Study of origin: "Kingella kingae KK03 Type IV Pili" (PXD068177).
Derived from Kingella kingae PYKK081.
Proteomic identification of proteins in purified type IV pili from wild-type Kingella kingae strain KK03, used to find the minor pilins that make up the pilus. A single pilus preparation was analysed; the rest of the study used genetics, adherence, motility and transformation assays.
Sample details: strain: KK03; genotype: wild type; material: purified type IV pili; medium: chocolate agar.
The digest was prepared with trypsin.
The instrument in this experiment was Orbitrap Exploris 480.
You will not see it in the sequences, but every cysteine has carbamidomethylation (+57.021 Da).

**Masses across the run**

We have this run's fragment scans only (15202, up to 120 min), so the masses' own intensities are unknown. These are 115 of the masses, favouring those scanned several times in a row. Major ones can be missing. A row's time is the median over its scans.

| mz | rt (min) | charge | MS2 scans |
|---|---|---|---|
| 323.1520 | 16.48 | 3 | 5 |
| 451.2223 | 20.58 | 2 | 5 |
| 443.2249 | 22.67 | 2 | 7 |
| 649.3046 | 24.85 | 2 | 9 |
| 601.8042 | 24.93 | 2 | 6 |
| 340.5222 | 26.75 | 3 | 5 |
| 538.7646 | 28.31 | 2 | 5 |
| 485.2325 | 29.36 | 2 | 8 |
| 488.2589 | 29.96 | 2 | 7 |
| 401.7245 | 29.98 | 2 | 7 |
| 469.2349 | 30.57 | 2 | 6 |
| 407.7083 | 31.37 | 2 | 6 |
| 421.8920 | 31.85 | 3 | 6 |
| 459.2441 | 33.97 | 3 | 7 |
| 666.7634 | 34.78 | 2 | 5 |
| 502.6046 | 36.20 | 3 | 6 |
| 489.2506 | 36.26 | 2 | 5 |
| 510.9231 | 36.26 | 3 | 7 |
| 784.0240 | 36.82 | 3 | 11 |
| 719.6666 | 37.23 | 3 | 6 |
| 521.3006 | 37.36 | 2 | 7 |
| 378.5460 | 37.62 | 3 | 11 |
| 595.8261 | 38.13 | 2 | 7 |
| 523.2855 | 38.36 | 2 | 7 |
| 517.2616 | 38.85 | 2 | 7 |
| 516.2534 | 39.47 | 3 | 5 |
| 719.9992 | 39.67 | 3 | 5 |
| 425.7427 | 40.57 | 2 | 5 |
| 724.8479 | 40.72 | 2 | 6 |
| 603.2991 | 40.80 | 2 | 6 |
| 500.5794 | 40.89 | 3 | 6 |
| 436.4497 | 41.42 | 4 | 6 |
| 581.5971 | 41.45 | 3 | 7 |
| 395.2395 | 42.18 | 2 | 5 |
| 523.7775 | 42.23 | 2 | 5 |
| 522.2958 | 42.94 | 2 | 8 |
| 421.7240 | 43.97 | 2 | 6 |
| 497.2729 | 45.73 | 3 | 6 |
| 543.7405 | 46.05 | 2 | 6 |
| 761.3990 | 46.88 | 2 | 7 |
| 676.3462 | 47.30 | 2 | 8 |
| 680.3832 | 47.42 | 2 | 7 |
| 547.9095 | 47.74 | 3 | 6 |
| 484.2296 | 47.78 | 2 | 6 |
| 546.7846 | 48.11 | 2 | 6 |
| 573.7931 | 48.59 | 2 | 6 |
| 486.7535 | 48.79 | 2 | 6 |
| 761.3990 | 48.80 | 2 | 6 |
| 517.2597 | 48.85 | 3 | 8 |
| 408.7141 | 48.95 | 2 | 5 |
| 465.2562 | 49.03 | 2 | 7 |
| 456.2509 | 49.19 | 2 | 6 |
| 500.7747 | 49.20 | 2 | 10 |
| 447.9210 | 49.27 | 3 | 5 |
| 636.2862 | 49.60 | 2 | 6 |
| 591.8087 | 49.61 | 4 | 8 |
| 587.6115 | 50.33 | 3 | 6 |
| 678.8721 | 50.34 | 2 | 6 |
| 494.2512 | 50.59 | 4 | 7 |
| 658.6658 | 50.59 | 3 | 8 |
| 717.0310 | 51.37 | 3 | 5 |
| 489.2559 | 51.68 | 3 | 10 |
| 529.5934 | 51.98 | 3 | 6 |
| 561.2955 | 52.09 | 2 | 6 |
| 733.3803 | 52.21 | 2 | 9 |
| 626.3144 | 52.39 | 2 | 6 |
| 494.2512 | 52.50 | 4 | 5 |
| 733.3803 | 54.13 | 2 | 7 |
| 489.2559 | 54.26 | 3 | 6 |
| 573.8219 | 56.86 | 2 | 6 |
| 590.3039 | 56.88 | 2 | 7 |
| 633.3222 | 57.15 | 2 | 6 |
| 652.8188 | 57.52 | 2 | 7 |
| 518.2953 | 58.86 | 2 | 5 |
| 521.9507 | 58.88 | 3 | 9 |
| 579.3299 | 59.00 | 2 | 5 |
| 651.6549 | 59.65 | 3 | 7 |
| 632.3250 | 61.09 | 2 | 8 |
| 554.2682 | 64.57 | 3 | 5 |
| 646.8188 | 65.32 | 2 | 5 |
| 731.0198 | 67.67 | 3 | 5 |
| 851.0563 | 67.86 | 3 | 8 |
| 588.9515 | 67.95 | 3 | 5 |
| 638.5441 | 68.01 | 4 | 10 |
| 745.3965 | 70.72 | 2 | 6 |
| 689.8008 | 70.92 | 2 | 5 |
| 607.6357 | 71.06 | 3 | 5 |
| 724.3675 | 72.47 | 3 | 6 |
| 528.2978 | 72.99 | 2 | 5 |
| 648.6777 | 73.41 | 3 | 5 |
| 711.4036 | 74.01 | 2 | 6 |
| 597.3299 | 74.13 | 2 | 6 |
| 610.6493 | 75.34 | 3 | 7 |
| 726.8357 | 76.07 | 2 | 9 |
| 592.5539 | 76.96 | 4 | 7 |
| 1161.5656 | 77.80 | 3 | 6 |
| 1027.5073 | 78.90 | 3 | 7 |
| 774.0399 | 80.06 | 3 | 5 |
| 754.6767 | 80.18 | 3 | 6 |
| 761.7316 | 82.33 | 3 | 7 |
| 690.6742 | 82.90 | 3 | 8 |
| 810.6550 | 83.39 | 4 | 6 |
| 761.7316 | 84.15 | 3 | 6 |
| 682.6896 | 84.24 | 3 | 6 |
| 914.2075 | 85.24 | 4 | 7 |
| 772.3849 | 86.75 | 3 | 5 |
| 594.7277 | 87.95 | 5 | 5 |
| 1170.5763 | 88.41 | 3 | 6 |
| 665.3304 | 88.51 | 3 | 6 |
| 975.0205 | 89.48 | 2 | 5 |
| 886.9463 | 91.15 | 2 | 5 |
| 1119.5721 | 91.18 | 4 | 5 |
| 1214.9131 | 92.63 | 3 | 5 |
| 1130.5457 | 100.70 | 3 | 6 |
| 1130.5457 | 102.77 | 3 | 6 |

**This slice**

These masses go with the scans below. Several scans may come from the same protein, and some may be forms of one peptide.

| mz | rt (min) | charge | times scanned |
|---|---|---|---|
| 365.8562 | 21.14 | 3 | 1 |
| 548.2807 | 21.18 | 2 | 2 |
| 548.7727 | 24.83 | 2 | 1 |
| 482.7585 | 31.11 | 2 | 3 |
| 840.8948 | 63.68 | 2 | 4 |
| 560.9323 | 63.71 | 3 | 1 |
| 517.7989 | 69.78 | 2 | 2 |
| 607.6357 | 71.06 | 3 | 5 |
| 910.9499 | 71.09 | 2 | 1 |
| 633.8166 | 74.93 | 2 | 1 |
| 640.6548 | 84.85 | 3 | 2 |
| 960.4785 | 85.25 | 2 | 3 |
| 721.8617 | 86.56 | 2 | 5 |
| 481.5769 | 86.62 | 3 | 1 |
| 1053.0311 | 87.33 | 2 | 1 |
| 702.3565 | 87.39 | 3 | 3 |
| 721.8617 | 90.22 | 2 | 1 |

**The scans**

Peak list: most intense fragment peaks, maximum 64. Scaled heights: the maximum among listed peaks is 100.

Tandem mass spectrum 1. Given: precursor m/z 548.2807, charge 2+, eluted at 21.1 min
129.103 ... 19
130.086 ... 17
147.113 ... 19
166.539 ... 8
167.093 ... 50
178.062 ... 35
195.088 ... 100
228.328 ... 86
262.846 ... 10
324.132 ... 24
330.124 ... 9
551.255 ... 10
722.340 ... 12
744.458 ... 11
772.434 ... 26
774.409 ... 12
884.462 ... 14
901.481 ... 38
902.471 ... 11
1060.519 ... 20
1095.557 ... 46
Peak assignments:
ion	m/z
y1-H2O	129.10
y1-NH3	130.09
y1	147.11
a2	167.09
b2	195.09
b3	324.13
b5	551.26
y7	772.43
y8	901.48
parent	1095.56
Call: GHENLNGNLK
Confidence: 90%

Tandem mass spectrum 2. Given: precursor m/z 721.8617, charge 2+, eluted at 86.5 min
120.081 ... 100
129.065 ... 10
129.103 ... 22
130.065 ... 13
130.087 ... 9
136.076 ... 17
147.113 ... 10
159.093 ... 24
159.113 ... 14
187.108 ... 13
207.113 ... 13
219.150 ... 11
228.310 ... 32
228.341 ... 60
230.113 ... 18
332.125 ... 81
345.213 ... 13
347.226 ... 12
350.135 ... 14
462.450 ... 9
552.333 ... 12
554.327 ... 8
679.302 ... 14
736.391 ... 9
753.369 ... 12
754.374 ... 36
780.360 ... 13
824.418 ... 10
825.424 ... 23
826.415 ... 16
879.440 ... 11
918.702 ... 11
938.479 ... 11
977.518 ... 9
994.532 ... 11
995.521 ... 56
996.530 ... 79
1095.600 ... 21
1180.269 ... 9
Peak assignments:
ion	m/z
immonium F	120.08
y1-H2O	129.10
y1-NH3	130.09
y1	147.11
b3-H2O	332.13
y3	347.23
b3	350.14
y7	753.37
y8	824.42
y10	994.53
Call: DSFVGLASDFGTVK
Confidence: 90%

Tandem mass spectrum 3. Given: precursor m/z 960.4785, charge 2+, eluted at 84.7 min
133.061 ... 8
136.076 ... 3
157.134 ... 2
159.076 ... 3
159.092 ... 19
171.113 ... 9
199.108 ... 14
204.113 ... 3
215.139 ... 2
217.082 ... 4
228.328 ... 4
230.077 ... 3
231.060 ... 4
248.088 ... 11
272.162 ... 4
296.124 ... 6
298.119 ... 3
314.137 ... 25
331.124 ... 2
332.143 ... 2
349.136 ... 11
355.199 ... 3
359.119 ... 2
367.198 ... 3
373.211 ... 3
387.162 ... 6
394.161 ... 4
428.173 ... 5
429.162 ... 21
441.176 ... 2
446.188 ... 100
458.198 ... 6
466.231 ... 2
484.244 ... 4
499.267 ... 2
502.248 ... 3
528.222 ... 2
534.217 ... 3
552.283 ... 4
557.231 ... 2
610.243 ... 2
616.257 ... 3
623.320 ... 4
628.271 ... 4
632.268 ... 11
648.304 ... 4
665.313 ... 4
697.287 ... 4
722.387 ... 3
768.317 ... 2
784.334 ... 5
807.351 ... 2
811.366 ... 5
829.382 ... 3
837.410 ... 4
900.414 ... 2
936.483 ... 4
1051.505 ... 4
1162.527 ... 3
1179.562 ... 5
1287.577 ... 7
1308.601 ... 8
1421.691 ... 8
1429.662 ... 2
Peak assignments:
ion	m/z
immonium Y	136.08
a2	157.13
immonium W	159.09
y3	367.20
b4	499.27
y6	552.28
y7	623.32
y8	722.39
y9	837.41
y10	936.48
y11	1051.51
y12-NH3	1162.53
y12	1179.56
y13	1308.60
y14	1421.69
Call: AIWQLEQDVDVAGGAYGK
Confidence: 99%

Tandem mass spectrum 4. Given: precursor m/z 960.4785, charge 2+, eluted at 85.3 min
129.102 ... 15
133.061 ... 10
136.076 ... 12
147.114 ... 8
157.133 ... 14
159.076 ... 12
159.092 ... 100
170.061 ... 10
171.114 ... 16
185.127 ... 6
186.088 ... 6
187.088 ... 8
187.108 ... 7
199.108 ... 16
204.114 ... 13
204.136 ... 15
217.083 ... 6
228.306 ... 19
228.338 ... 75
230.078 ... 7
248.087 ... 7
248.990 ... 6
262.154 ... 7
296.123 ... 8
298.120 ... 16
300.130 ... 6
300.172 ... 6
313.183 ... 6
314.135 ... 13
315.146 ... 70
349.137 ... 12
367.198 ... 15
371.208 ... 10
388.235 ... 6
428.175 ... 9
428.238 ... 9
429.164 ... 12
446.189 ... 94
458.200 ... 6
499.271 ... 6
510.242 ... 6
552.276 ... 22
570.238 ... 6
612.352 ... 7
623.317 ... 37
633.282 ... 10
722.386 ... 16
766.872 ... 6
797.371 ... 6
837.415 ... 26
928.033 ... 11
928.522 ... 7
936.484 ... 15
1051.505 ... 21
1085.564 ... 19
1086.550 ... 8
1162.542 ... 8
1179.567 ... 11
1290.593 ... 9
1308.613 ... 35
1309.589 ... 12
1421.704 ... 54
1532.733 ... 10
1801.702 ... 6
Same precursor as scan 3. Recurring here: that scan's y7, y8, y9, y10, y11, y12, y13 and y14.
Peak assignments:
ion	m/z
y1-H2O	129.10
immonium Y	136.08
y1	147.11
a2	157.13
immonium W	159.09
int VA	171.11
b2	185.13
int AGG	186.09
y2-NH3	187.11
y2	204.14
int IW	300.17
int WQ	315.15
y3	367.20
b3	371.21
b4	499.27
y6	552.28
b5	612.35
y7	623.32
y8	722.39
y15-NH3²⁺	766.87
y9	837.42
y10	936.48
y11	1051.51
y12-NH3	1162.54
y12	1179.57
y13-H2O	1290.59
y13	1308.61
y14	1421.70
y15-NH3	1532.73
Call: AIWQLEQDVDVAGGAYGK
Confidence: 99%

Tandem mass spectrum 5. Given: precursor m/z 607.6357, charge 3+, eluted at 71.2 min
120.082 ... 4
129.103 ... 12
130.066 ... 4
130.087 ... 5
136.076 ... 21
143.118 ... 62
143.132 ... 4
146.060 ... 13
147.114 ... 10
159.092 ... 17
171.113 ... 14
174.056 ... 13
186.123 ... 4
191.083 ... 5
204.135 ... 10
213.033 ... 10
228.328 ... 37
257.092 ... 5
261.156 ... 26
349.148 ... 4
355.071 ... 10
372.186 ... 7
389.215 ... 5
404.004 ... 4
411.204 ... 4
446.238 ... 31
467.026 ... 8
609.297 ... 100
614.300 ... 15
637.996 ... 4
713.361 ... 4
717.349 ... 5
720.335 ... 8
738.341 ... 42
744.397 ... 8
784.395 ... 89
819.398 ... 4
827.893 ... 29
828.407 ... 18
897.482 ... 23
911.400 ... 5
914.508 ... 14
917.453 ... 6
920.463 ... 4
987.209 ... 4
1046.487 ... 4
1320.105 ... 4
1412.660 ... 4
Peak assignments:
ion	m/z
y1-H2O	129.10
y1-NH3	130.09
immonium Y	136.08
a2	143.12
y1	147.11
immonium W	159.09
b2	171.11
y2-H2O	186.12
y2	204.14
y3	261.16
y4-NH3	372.19
y4	389.22
y5	446.24
y6	609.30
y7-H2O	720.34
y7	738.34
b7	784.40
b8	897.48
Call: AVNDRLDIWEYGQGGK
Confidence: 99%

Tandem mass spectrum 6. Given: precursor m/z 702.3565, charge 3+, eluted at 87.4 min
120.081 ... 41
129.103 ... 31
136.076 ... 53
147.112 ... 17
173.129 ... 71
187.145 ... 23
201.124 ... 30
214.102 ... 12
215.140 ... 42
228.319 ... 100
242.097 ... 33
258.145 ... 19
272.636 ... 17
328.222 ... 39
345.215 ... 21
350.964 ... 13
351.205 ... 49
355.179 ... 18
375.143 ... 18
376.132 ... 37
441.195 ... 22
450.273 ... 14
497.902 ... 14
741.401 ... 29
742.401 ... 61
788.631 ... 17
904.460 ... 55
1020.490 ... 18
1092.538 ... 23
Peak assignments:
ion	m/z
immonium F	120.08
y1-H2O	129.10
immonium Y	136.08
y1	147.11
a2	173.13
b2	201.12
b3	258.15
y3	351.21
y4	450.27
y7	741.40
y8	904.46
Call: TVGVNGTTTAIADYGSFVGFK
Confidence: 90%

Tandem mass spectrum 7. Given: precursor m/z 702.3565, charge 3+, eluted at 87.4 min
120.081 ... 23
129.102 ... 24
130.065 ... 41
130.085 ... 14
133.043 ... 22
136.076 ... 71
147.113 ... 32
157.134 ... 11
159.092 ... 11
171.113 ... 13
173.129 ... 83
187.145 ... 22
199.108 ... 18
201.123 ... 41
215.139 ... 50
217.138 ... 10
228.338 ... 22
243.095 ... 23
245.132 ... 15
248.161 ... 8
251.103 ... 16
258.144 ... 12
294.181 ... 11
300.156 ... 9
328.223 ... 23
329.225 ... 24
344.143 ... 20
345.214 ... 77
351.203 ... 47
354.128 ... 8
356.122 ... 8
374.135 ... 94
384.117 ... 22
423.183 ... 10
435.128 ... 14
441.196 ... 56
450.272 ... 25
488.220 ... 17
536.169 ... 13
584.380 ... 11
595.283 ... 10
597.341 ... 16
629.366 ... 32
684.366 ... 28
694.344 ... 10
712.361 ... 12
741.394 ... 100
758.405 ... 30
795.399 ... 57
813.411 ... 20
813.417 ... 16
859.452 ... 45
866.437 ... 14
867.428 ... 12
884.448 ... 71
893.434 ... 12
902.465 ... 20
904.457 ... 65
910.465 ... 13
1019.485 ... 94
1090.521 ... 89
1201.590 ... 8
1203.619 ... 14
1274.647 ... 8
The same precursor as scan 6 and at about the same time. Recurring here: that scan's b2, b3, y1, y3, y4, y7 and y8.
Peak assignments:
ion	m/z
immonium F	120.08
y1-H2O	129.10
y1-NH3	130.09
immonium Y	136.08
y1	147.11
a2	173.13
b2	201.12
b3	258.14
y2	294.18
int IAD	300.16
y3	351.20
y4	450.27
y5	597.34
y6	684.37
b8-H2O	712.36
y7	741.39
b9-H2O	813.41
b10-H2O	884.45
b10	902.47
y8	904.46
y9	1019.49
y10	1090.52
y12	1274.65
Call: TVGVNGTTTAIADYGSFVGFK
Confidence: 99%

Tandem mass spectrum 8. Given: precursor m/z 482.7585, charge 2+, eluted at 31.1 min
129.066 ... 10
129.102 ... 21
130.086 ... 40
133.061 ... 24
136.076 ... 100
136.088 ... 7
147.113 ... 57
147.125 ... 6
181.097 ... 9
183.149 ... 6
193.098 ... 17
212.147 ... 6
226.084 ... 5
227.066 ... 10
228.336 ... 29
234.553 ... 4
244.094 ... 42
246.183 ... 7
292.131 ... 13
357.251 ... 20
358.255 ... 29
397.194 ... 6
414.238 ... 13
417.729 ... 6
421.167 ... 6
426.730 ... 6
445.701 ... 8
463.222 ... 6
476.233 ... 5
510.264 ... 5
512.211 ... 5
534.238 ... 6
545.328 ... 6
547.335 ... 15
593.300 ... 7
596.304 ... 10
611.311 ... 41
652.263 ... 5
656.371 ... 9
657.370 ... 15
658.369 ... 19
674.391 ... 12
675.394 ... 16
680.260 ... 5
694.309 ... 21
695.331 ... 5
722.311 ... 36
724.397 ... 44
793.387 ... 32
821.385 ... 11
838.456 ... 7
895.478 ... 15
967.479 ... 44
Peak assignments:
ion	m/z
b2	129.07
y1-H2O	129.10
y1-NH3	130.09
immonium Y	136.08
y1	147.11
b3	292.13
y3	357.25
y5	545.33
y6-NH3	656.37
Call: AGYQSTPIK
Confidence: 95%

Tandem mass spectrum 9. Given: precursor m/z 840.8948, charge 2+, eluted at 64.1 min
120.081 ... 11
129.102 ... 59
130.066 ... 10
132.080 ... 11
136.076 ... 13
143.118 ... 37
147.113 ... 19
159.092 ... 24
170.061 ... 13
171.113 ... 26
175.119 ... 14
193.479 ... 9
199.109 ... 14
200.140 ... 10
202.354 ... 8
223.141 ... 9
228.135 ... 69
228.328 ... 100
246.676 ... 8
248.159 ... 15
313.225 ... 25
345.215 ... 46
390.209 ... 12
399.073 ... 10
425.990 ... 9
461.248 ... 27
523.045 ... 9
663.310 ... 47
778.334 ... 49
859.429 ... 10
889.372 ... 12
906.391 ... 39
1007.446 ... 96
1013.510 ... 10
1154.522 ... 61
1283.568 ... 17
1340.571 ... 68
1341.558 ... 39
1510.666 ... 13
Peak assignments:
ion	m/z
immonium F	120.08
a2	143.12
b2	171.11
y1	175.12
a3	200.14
b3	228.14
y3	390.21
y4	461.25
y6	663.31
y7	778.33
y8-NH3	889.37
y8	906.39
y9	1007.45
y10	1154.52
y11	1283.57
y12	1340.57
y14	1510.67
Call: VAGLGEFTQDSDANTR
Confidence: 99%

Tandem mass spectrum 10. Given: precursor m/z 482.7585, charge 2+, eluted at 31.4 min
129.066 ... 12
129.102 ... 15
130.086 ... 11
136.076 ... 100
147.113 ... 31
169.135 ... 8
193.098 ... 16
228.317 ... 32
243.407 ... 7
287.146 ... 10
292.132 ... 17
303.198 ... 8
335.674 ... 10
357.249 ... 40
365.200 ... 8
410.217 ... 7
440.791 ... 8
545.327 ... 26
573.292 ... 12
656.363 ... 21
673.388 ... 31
The same precursor as scan 8 and at about the same time. Shared peaks include scan 8's b2, b3, y1, y3 and y5.
Peak assignments:
ion	m/z
b2	129.07
y1-H2O	129.10
y1-NH3	130.09
immonium Y	136.08
y1	147.11
b3	292.13
y3	357.25
y7-NH3²⁺	410.22
y5	545.33
y6-NH3	656.36
y6	673.39
Call: AGYQSTPIK
Confidence: 99%

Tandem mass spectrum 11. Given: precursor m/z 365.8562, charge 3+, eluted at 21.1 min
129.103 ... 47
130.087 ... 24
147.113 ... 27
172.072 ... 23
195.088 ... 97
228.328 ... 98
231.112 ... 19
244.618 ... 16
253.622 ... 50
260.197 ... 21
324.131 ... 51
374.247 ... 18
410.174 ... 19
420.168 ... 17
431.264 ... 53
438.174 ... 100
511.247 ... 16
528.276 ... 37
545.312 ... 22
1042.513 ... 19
Same neutral mass as scan 1, in a different charge state and at about the same time. Recurring here: scan 1's b2, b3 and y1.
Peak assignments:
ion	m/z
y1-H2O	129.10
y1-NH3	130.09
y1	147.11
int NG	172.07
b2	195.09
y2	260.20
b3	324.13
b8-NH3²⁺	410.17
b4-H2O	420.17
y4	431.26
b4	438.17
y5-NH3	528.28
y5	545.31
Call: GHENLNGNLK
Confidence: 99%

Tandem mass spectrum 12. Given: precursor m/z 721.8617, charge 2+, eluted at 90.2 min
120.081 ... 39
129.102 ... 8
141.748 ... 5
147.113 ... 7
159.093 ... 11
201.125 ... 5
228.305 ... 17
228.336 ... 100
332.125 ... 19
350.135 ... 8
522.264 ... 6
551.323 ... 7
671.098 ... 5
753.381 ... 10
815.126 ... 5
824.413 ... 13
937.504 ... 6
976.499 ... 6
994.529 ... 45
Same precursor as scan 2, but 4 min later. Shared peaks include that scan's b3, y1, y7, y8 and y10.
Peak assignments:
ion	m/z
immonium F	120.08
y1-H2O	129.10
y1	147.11
int TV	201.13
b3-H2O	332.13
b3	350.14
y5	551.32
y7	753.38
y8	824.41
y9	937.50
y10-H2O	976.50
y10	994.53
Call: DSFVGLASDFGTVK
Confidence: 99%

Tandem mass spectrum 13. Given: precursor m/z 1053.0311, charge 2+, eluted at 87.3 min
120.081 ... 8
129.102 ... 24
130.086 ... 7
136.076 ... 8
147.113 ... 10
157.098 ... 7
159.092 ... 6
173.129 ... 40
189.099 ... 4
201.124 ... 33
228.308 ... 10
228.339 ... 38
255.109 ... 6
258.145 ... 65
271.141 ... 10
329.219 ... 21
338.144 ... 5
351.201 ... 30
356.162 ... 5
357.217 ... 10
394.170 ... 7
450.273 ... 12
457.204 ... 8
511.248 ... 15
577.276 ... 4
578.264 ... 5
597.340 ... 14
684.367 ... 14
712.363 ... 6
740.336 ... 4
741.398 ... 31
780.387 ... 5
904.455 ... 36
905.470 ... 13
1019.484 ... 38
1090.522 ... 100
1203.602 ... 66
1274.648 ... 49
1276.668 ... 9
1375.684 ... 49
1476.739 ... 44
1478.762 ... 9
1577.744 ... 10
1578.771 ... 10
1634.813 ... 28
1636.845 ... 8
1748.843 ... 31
The same neutral mass as scan 6, in a different charge state and at about the same time. The peaks in common include scan 6's b2, b3, y1, y3, y4, y7 and y8.
Peak assignments:
ion	m/z
immonium F	120.08
y1-H2O	129.10
y1-NH3	130.09
immonium Y	136.08
y1	147.11
int VG	157.10
a2	173.13
b2	201.12
b3	258.15
int GVN	271.14
a4	329.22
y3	351.20
b4	357.22
y4	450.27
b6-NH3	511.25
y5	597.34
y6	684.37
b8-H2O	712.36
y7	741.40
y15-H2O²⁺	780.39
y8	904.46
y9	1019.48
y10	1090.52
y11	1203.60
y12	1274.65
y13	1375.68
y14	1476.74
y16	1634.81
y17	1748.84
Call: TVGVNGTTTAIADYGSFVGFK
Confidence: 99%

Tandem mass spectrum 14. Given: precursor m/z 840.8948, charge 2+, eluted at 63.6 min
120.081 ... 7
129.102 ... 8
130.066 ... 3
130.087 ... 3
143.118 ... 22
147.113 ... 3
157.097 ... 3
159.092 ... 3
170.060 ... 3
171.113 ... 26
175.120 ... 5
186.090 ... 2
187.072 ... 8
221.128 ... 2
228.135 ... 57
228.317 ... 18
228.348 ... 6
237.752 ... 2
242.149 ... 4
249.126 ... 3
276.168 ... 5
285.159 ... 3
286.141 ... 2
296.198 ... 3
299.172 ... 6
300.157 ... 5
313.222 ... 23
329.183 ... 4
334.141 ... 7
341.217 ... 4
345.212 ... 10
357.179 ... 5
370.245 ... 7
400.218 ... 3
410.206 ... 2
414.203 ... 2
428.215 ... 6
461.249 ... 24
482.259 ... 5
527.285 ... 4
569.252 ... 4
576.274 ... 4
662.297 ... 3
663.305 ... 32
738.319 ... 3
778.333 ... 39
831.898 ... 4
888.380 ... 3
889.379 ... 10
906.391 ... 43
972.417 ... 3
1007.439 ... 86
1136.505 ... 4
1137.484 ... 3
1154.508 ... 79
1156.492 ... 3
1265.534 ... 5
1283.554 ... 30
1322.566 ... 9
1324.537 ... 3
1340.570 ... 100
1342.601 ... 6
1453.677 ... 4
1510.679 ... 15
Same precursor as scan 9. Recurring here: scan 9's y6, y7, y8, y9, y10, y11, y12 and y14.
Peak assignments:
ion	m/z
immonium F	120.08
a2	143.12
b2	171.11
y1	175.12
int AN	186.09
int GE	187.07
b3	228.14
int AGL	242.15
y2	276.17
int AGLG	299.17
int LGE	300.16
a4	313.22
int GEF	334.14
b4	341.22
int GLGE	357.18
y4	461.25
b6	527.29
y5	576.27
y6	663.31
y7	778.33
parent-H2O²⁺	831.90
y8-H2O	888.38
y8	906.39
y9	1007.44
y10-H2O	1136.51
y10-NH3	1137.48
y10	1154.51
y11-H2O	1265.53
y11	1283.55
y12-H2O	1322.57
y12	1340.57
y14	1510.68
Call: VAGLGEFTQDSDANTR
Confidence: 99%

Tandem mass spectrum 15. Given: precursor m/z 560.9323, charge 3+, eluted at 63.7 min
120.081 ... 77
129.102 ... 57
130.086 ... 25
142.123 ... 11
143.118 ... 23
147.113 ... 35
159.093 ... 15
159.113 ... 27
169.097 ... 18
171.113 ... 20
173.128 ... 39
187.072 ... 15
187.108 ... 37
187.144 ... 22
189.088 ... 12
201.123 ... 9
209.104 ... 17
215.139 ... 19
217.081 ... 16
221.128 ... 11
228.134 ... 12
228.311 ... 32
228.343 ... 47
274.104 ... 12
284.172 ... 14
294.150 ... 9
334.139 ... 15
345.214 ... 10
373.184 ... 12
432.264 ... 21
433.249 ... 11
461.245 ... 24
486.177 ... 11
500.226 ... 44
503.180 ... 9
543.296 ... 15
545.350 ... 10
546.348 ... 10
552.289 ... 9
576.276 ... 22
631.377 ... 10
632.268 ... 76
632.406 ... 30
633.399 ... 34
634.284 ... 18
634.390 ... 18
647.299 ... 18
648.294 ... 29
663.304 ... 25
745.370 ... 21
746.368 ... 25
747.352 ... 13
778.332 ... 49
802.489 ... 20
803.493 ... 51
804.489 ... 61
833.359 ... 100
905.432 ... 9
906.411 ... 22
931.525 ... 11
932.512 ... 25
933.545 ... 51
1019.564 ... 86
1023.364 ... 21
The same neutral mass as scan 9, at another charge and at about the same time. Shared peaks include that scan's b2, b3, y4, y6 and y7.
Peak assignments:
ion	m/z
immonium F	120.08
a2	143.12
b2	171.11
b3	228.13
y3-NH3	373.18
y4	461.25
y5	576.28
y6	663.30
y7	778.33
Call: VAGLGEFTQDSDANTR
Confidence: 90%

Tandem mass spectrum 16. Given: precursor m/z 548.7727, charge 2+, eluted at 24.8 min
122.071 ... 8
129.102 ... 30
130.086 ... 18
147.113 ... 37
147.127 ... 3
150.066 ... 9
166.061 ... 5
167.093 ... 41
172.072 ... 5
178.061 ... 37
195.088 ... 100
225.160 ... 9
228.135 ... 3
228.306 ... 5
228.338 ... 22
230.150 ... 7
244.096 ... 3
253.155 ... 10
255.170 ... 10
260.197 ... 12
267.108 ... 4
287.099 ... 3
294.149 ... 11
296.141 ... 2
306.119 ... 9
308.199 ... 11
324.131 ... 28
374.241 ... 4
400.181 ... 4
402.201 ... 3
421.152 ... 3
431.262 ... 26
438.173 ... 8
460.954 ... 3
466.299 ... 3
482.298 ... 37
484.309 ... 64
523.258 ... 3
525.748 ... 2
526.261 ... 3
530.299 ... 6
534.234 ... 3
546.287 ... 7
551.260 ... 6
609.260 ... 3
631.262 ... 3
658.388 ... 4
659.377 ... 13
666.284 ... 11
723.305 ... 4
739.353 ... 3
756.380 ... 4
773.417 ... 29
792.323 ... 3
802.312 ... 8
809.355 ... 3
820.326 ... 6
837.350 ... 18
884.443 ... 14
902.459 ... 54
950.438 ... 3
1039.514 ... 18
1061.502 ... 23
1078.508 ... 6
Relative to scan 1, the neutral mass is about 0.98 Da heavier. The peaks in common include scan 1's b2, b3, b5 and y1. Shifted by that mass: that scan's y7 to 773.42, y8 to 902.46.
Peak assignments:
ion	m/z
y1-H2O	129.10
y1-NH3	130.09
y1	147.11
a2	167.09
int GN	172.07
b2	195.09
int NL	228.14
y2	260.20
int HE	267.11
int N[Deamidated]GN	287.10
b3-H2O	306.12
b3	324.13
y3	374.24
int NLN[Deamidated]G	400.18
b4-NH3	421.15
y4	431.26
b4	438.17
b5-NH3	534.23
y5	546.29
b5	551.26
y6	659.38
b6	666.28
b7	723.31
y7	773.42
a8	809.36
b8-NH3	820.33
b8	837.35
y8-H2O	884.44
y8	902.46
b9	950.44
y9	1039.51
Call: GHENLN[Deamidated]GNLK
Confidence: 99%

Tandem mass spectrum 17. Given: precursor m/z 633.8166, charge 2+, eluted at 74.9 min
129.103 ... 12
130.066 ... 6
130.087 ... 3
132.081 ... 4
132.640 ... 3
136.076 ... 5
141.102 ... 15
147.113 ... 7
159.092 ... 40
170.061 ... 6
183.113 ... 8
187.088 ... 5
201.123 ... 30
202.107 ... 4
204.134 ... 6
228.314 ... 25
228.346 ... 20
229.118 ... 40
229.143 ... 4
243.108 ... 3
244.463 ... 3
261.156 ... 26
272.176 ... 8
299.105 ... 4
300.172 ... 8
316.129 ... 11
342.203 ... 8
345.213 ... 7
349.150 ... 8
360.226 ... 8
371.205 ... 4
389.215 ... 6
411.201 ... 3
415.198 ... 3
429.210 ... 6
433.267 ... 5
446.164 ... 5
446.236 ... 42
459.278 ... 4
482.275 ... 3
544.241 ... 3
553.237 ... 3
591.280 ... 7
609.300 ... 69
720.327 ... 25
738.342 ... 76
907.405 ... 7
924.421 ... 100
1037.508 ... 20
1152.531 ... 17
Peak assignments:
ion	m/z
y1-H2O	129.10
y1-NH3	130.09
immonium Y	136.08
y1	147.11
immonium W	159.09
a2	201.12
y2	204.13
b2	229.12
int GQG	243.11
y3	261.16
int IW-CO	272.18
int IW	300.17
int WE	316.13
b3	342.20
int YGQ	349.15
y4-H2O	371.21
y4	389.22
int DIW	415.20
y5-NH3	429.21
y5	446.24
int DIWE	544.24
y6	609.30
y7-H2O	720.33
y7	738.34
y8	924.42
y9	1037.51
y10	1152.53
Call: LDIWEYGQGGK via the M+1 peak
Confidence: 90%

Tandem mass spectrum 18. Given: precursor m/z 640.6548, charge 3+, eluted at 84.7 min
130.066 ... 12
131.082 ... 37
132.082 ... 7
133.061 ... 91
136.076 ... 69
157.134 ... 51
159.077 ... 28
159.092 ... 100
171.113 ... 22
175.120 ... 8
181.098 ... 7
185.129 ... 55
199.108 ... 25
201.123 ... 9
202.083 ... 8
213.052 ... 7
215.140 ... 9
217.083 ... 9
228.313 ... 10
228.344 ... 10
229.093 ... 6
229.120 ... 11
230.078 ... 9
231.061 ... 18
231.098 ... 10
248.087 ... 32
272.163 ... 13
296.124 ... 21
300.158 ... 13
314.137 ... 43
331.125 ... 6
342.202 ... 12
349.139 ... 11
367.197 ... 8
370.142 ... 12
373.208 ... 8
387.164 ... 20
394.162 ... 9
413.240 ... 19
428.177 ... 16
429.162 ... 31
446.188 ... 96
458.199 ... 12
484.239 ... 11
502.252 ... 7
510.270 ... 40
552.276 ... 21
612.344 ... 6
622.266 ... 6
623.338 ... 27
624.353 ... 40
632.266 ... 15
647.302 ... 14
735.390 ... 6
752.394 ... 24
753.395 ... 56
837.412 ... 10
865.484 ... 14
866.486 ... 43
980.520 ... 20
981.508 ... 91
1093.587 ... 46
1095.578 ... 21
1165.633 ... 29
Same neutral mass as scan 3, at another charge and at about the same time. The peaks in common include that scan's y3, y6 and y9.
Peak assignments:
ion	m/z
immonium Y	136.08
a2	157.13
immonium W	159.09
b2	185.13
y3	367.20
y6	552.28
b5	612.34
y9	837.41
Call: AIWQLEQDVDVAGGAYGK
Confidence: 90%
Further peaks fit a co-eluting peptide: LALDLEIATYR, charge 2, m/z 639.36; its peaks: y1 175.12, b4 413.24, y4 510.27, y6 752.39, y9 1093.59

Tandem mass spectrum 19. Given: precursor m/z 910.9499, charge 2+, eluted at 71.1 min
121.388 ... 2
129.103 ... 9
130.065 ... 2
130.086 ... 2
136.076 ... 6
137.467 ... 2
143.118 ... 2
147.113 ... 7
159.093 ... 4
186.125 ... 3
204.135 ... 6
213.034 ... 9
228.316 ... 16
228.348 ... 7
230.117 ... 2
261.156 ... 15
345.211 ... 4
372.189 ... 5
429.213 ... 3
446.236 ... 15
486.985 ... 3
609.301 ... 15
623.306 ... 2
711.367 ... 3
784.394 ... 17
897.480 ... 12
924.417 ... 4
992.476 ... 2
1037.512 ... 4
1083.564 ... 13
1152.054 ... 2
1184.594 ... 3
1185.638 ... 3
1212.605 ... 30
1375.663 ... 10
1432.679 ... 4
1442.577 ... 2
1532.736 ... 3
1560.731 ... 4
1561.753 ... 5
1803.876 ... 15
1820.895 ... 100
Same neutral mass as scan 5, in a different charge state and at about the same time. The peaks in common include that scan's b7, b8, y1, y2, y3, y5 and y6.
Peak assignments:
ion	m/z
y1-H2O	129.10
y1-NH3	130.09
immonium Y	136.08
a2	143.12
y1	147.11
immonium W	159.09
y2-H2O	186.13
y2	204.14
y3	261.16
y4-NH3	372.19
y5-NH3	429.21
y5	446.24
y6	609.30
y12²⁺	711.37
b7	784.39
b8	897.48
y8	924.42
y9	1037.51
b9	1083.56
b10	1212.61
b11	1375.66
b12	1432.68
b13	1560.73
parent	1820.90
Call: AVNDRLDIWEYGQGGK
Confidence: 99%

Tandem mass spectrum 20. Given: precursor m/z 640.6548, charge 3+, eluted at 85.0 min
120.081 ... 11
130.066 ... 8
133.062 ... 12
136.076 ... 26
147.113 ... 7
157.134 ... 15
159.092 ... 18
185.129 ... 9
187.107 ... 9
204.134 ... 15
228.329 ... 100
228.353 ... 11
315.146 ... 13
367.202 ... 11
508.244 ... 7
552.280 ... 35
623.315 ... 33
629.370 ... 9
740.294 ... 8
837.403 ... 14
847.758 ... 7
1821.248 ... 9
The same precursor as scan 18 and at about the same time. Recurring here: scan 18's b2, y3, y6 and y9.
Peak assignments:
ion	m/z
immonium Y	136.08
y1	147.11
a2	157.13
immonium W	159.09
b2	185.13
y2-NH3	187.11
y2	204.13
int WQ	315.15
y3	367.20
y6	552.28
y7	623.32
y9	837.40
Call: AIWQLEQDVDVAGGAYGK
Confidence: 90%

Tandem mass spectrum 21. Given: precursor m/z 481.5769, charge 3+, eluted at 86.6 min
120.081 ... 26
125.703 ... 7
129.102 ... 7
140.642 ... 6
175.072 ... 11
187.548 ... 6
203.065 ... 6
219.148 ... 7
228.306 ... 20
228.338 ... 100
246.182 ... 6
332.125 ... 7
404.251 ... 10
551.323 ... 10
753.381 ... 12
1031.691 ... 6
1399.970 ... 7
Peak assignments:
ion	m/z
immonium F	120.08
y1-H2O	129.10
a2	175.07
b2	203.07
y2	246.18
b3-H2O	332.13
y4	404.25
y5	551.32
y7	753.38
Call: DSFVGLASDFGTVK
Confidence: 90%

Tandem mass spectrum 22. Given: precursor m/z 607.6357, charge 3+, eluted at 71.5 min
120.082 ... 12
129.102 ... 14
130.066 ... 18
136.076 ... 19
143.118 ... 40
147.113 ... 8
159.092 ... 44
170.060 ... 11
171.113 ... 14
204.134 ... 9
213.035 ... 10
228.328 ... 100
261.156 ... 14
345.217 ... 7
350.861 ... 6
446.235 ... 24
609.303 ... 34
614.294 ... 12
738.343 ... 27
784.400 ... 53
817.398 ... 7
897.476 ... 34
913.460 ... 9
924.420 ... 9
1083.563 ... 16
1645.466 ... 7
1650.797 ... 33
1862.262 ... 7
The same precursor as scan 5 and at about the same time. The peaks in common include that scan's b7, b8, y1, y2, y3, y5, y6 and y7.
Peak assignments:
ion	m/z
y1-H2O	129.10
immonium Y	136.08
a2	143.12
y1	147.11
immonium W	159.09
b2	171.11
y2	204.13
y3	261.16
y5	446.24
y6	609.30
y7	738.34
b7	784.40
y14-NH3²⁺	817.40
b8	897.48
y8	924.42
b9	1083.56
y14	1650.80
Call: AVNDRLDIWEYGQGGK
Confidence: 99%

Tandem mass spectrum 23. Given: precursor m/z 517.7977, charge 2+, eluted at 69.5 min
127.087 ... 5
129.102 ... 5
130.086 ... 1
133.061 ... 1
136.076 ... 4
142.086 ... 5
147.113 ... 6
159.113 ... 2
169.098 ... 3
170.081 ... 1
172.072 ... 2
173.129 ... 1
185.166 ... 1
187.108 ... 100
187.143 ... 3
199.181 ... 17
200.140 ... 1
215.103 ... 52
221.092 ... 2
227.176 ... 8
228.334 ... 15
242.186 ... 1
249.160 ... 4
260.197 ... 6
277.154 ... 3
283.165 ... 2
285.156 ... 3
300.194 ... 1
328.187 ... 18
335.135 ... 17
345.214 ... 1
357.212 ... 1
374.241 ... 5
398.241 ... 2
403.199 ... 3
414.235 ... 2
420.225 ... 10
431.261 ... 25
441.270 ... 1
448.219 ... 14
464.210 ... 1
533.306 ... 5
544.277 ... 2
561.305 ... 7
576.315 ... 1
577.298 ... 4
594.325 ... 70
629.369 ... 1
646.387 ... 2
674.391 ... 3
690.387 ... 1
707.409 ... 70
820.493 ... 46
Peak assignments:
ion	m/z
y1-H2O	129.10
y1-NH3	130.09
immonium Y	136.08
y1	147.11
int GN	172.07
a2	187.11
int IL-CO	199.18
b2	215.10
int YG	221.09
int IL	227.18
y2-H2O	242.19
int LY-CO	249.16
y2	260.20
int LY	277.15
int GNI	285.16
a3	300.19
b3	328.19
int YGN	335.14
y3-NH3	357.21
y3	374.24
y4-NH3	414.24
y4	431.26
b4	441.27
int LYGN	448.22
y5-NH3	577.30
y5	594.33
y6-NH3	690.39
y6	707.41
y7	820.49
Call: DVILYGNIK
Confidence: 99%

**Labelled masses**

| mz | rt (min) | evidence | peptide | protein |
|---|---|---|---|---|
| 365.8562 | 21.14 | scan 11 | GHENLNGNLK | Porin (A0AAX2J0H0) |
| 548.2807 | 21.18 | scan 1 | GHENLNGNLK | Porin (A0AAX2J0H0) |
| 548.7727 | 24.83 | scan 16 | GHENLN[Deamidated]GNLK | Porin (A0AAX2J0H0) |
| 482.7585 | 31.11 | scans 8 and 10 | AGYQSTPIK | Porin (A0AAX2J0H0) |
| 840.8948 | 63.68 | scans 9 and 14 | VAGLGEFTQDSDANTR | Porin (A0AAX2J0H0) |
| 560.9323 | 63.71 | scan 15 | VAGLGEFTQDSDANTR | Porin (A0AAX2J0H0) |
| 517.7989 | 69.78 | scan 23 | DVILYGNIK | Porin (A0AAX2J0H0) |
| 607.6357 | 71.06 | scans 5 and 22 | AVNDRLDIWEYGQGGK | Porin (A0AAX2J0H0) |
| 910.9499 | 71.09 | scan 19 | AVNDRLDIWEYGQGGK | Porin (A0AAX2J0H0) |
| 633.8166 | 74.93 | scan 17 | LDIWEYGQGGK via the M+1 peak | Porin (A0AAX2J0H0) |
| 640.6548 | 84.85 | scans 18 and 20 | AIWQLEQDVDVAGGAYGK | Porin (A0AAX2J0H0) |
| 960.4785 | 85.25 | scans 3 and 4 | AIWQLEQDVDVAGGAYGK | Porin (A0AAX2J0H0) |
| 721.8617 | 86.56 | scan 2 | DSFVGLASDFGTVK | Porin (A0AAX2J0H0) |
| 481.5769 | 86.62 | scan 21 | DSFVGLASDFGTVK | Porin (A0AAX2J0H0) |
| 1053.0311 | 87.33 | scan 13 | TVGVNGTTTAIADYGSFVGFK | Porin (A0AAX2J0H0) |
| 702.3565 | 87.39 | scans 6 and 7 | TVGVNGTTTAIADYGSFVGFK | Porin (A0AAX2J0H0) |
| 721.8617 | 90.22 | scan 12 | DSFVGLASDFGTVK | Porin (A0AAX2J0H0) |

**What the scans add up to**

- Scans 1, 2, 3, 4, 5, 6, 7, 8, 9, 10, 11, 12, 13, 14, 15, 16, 17, 18, 19, 20, 21, 22 and 23: 9 peptides of Porin (porB_1, A0AAX2J0H0). These scans cover residues 20-28, 36-84 and 94-148 of its 350 residues.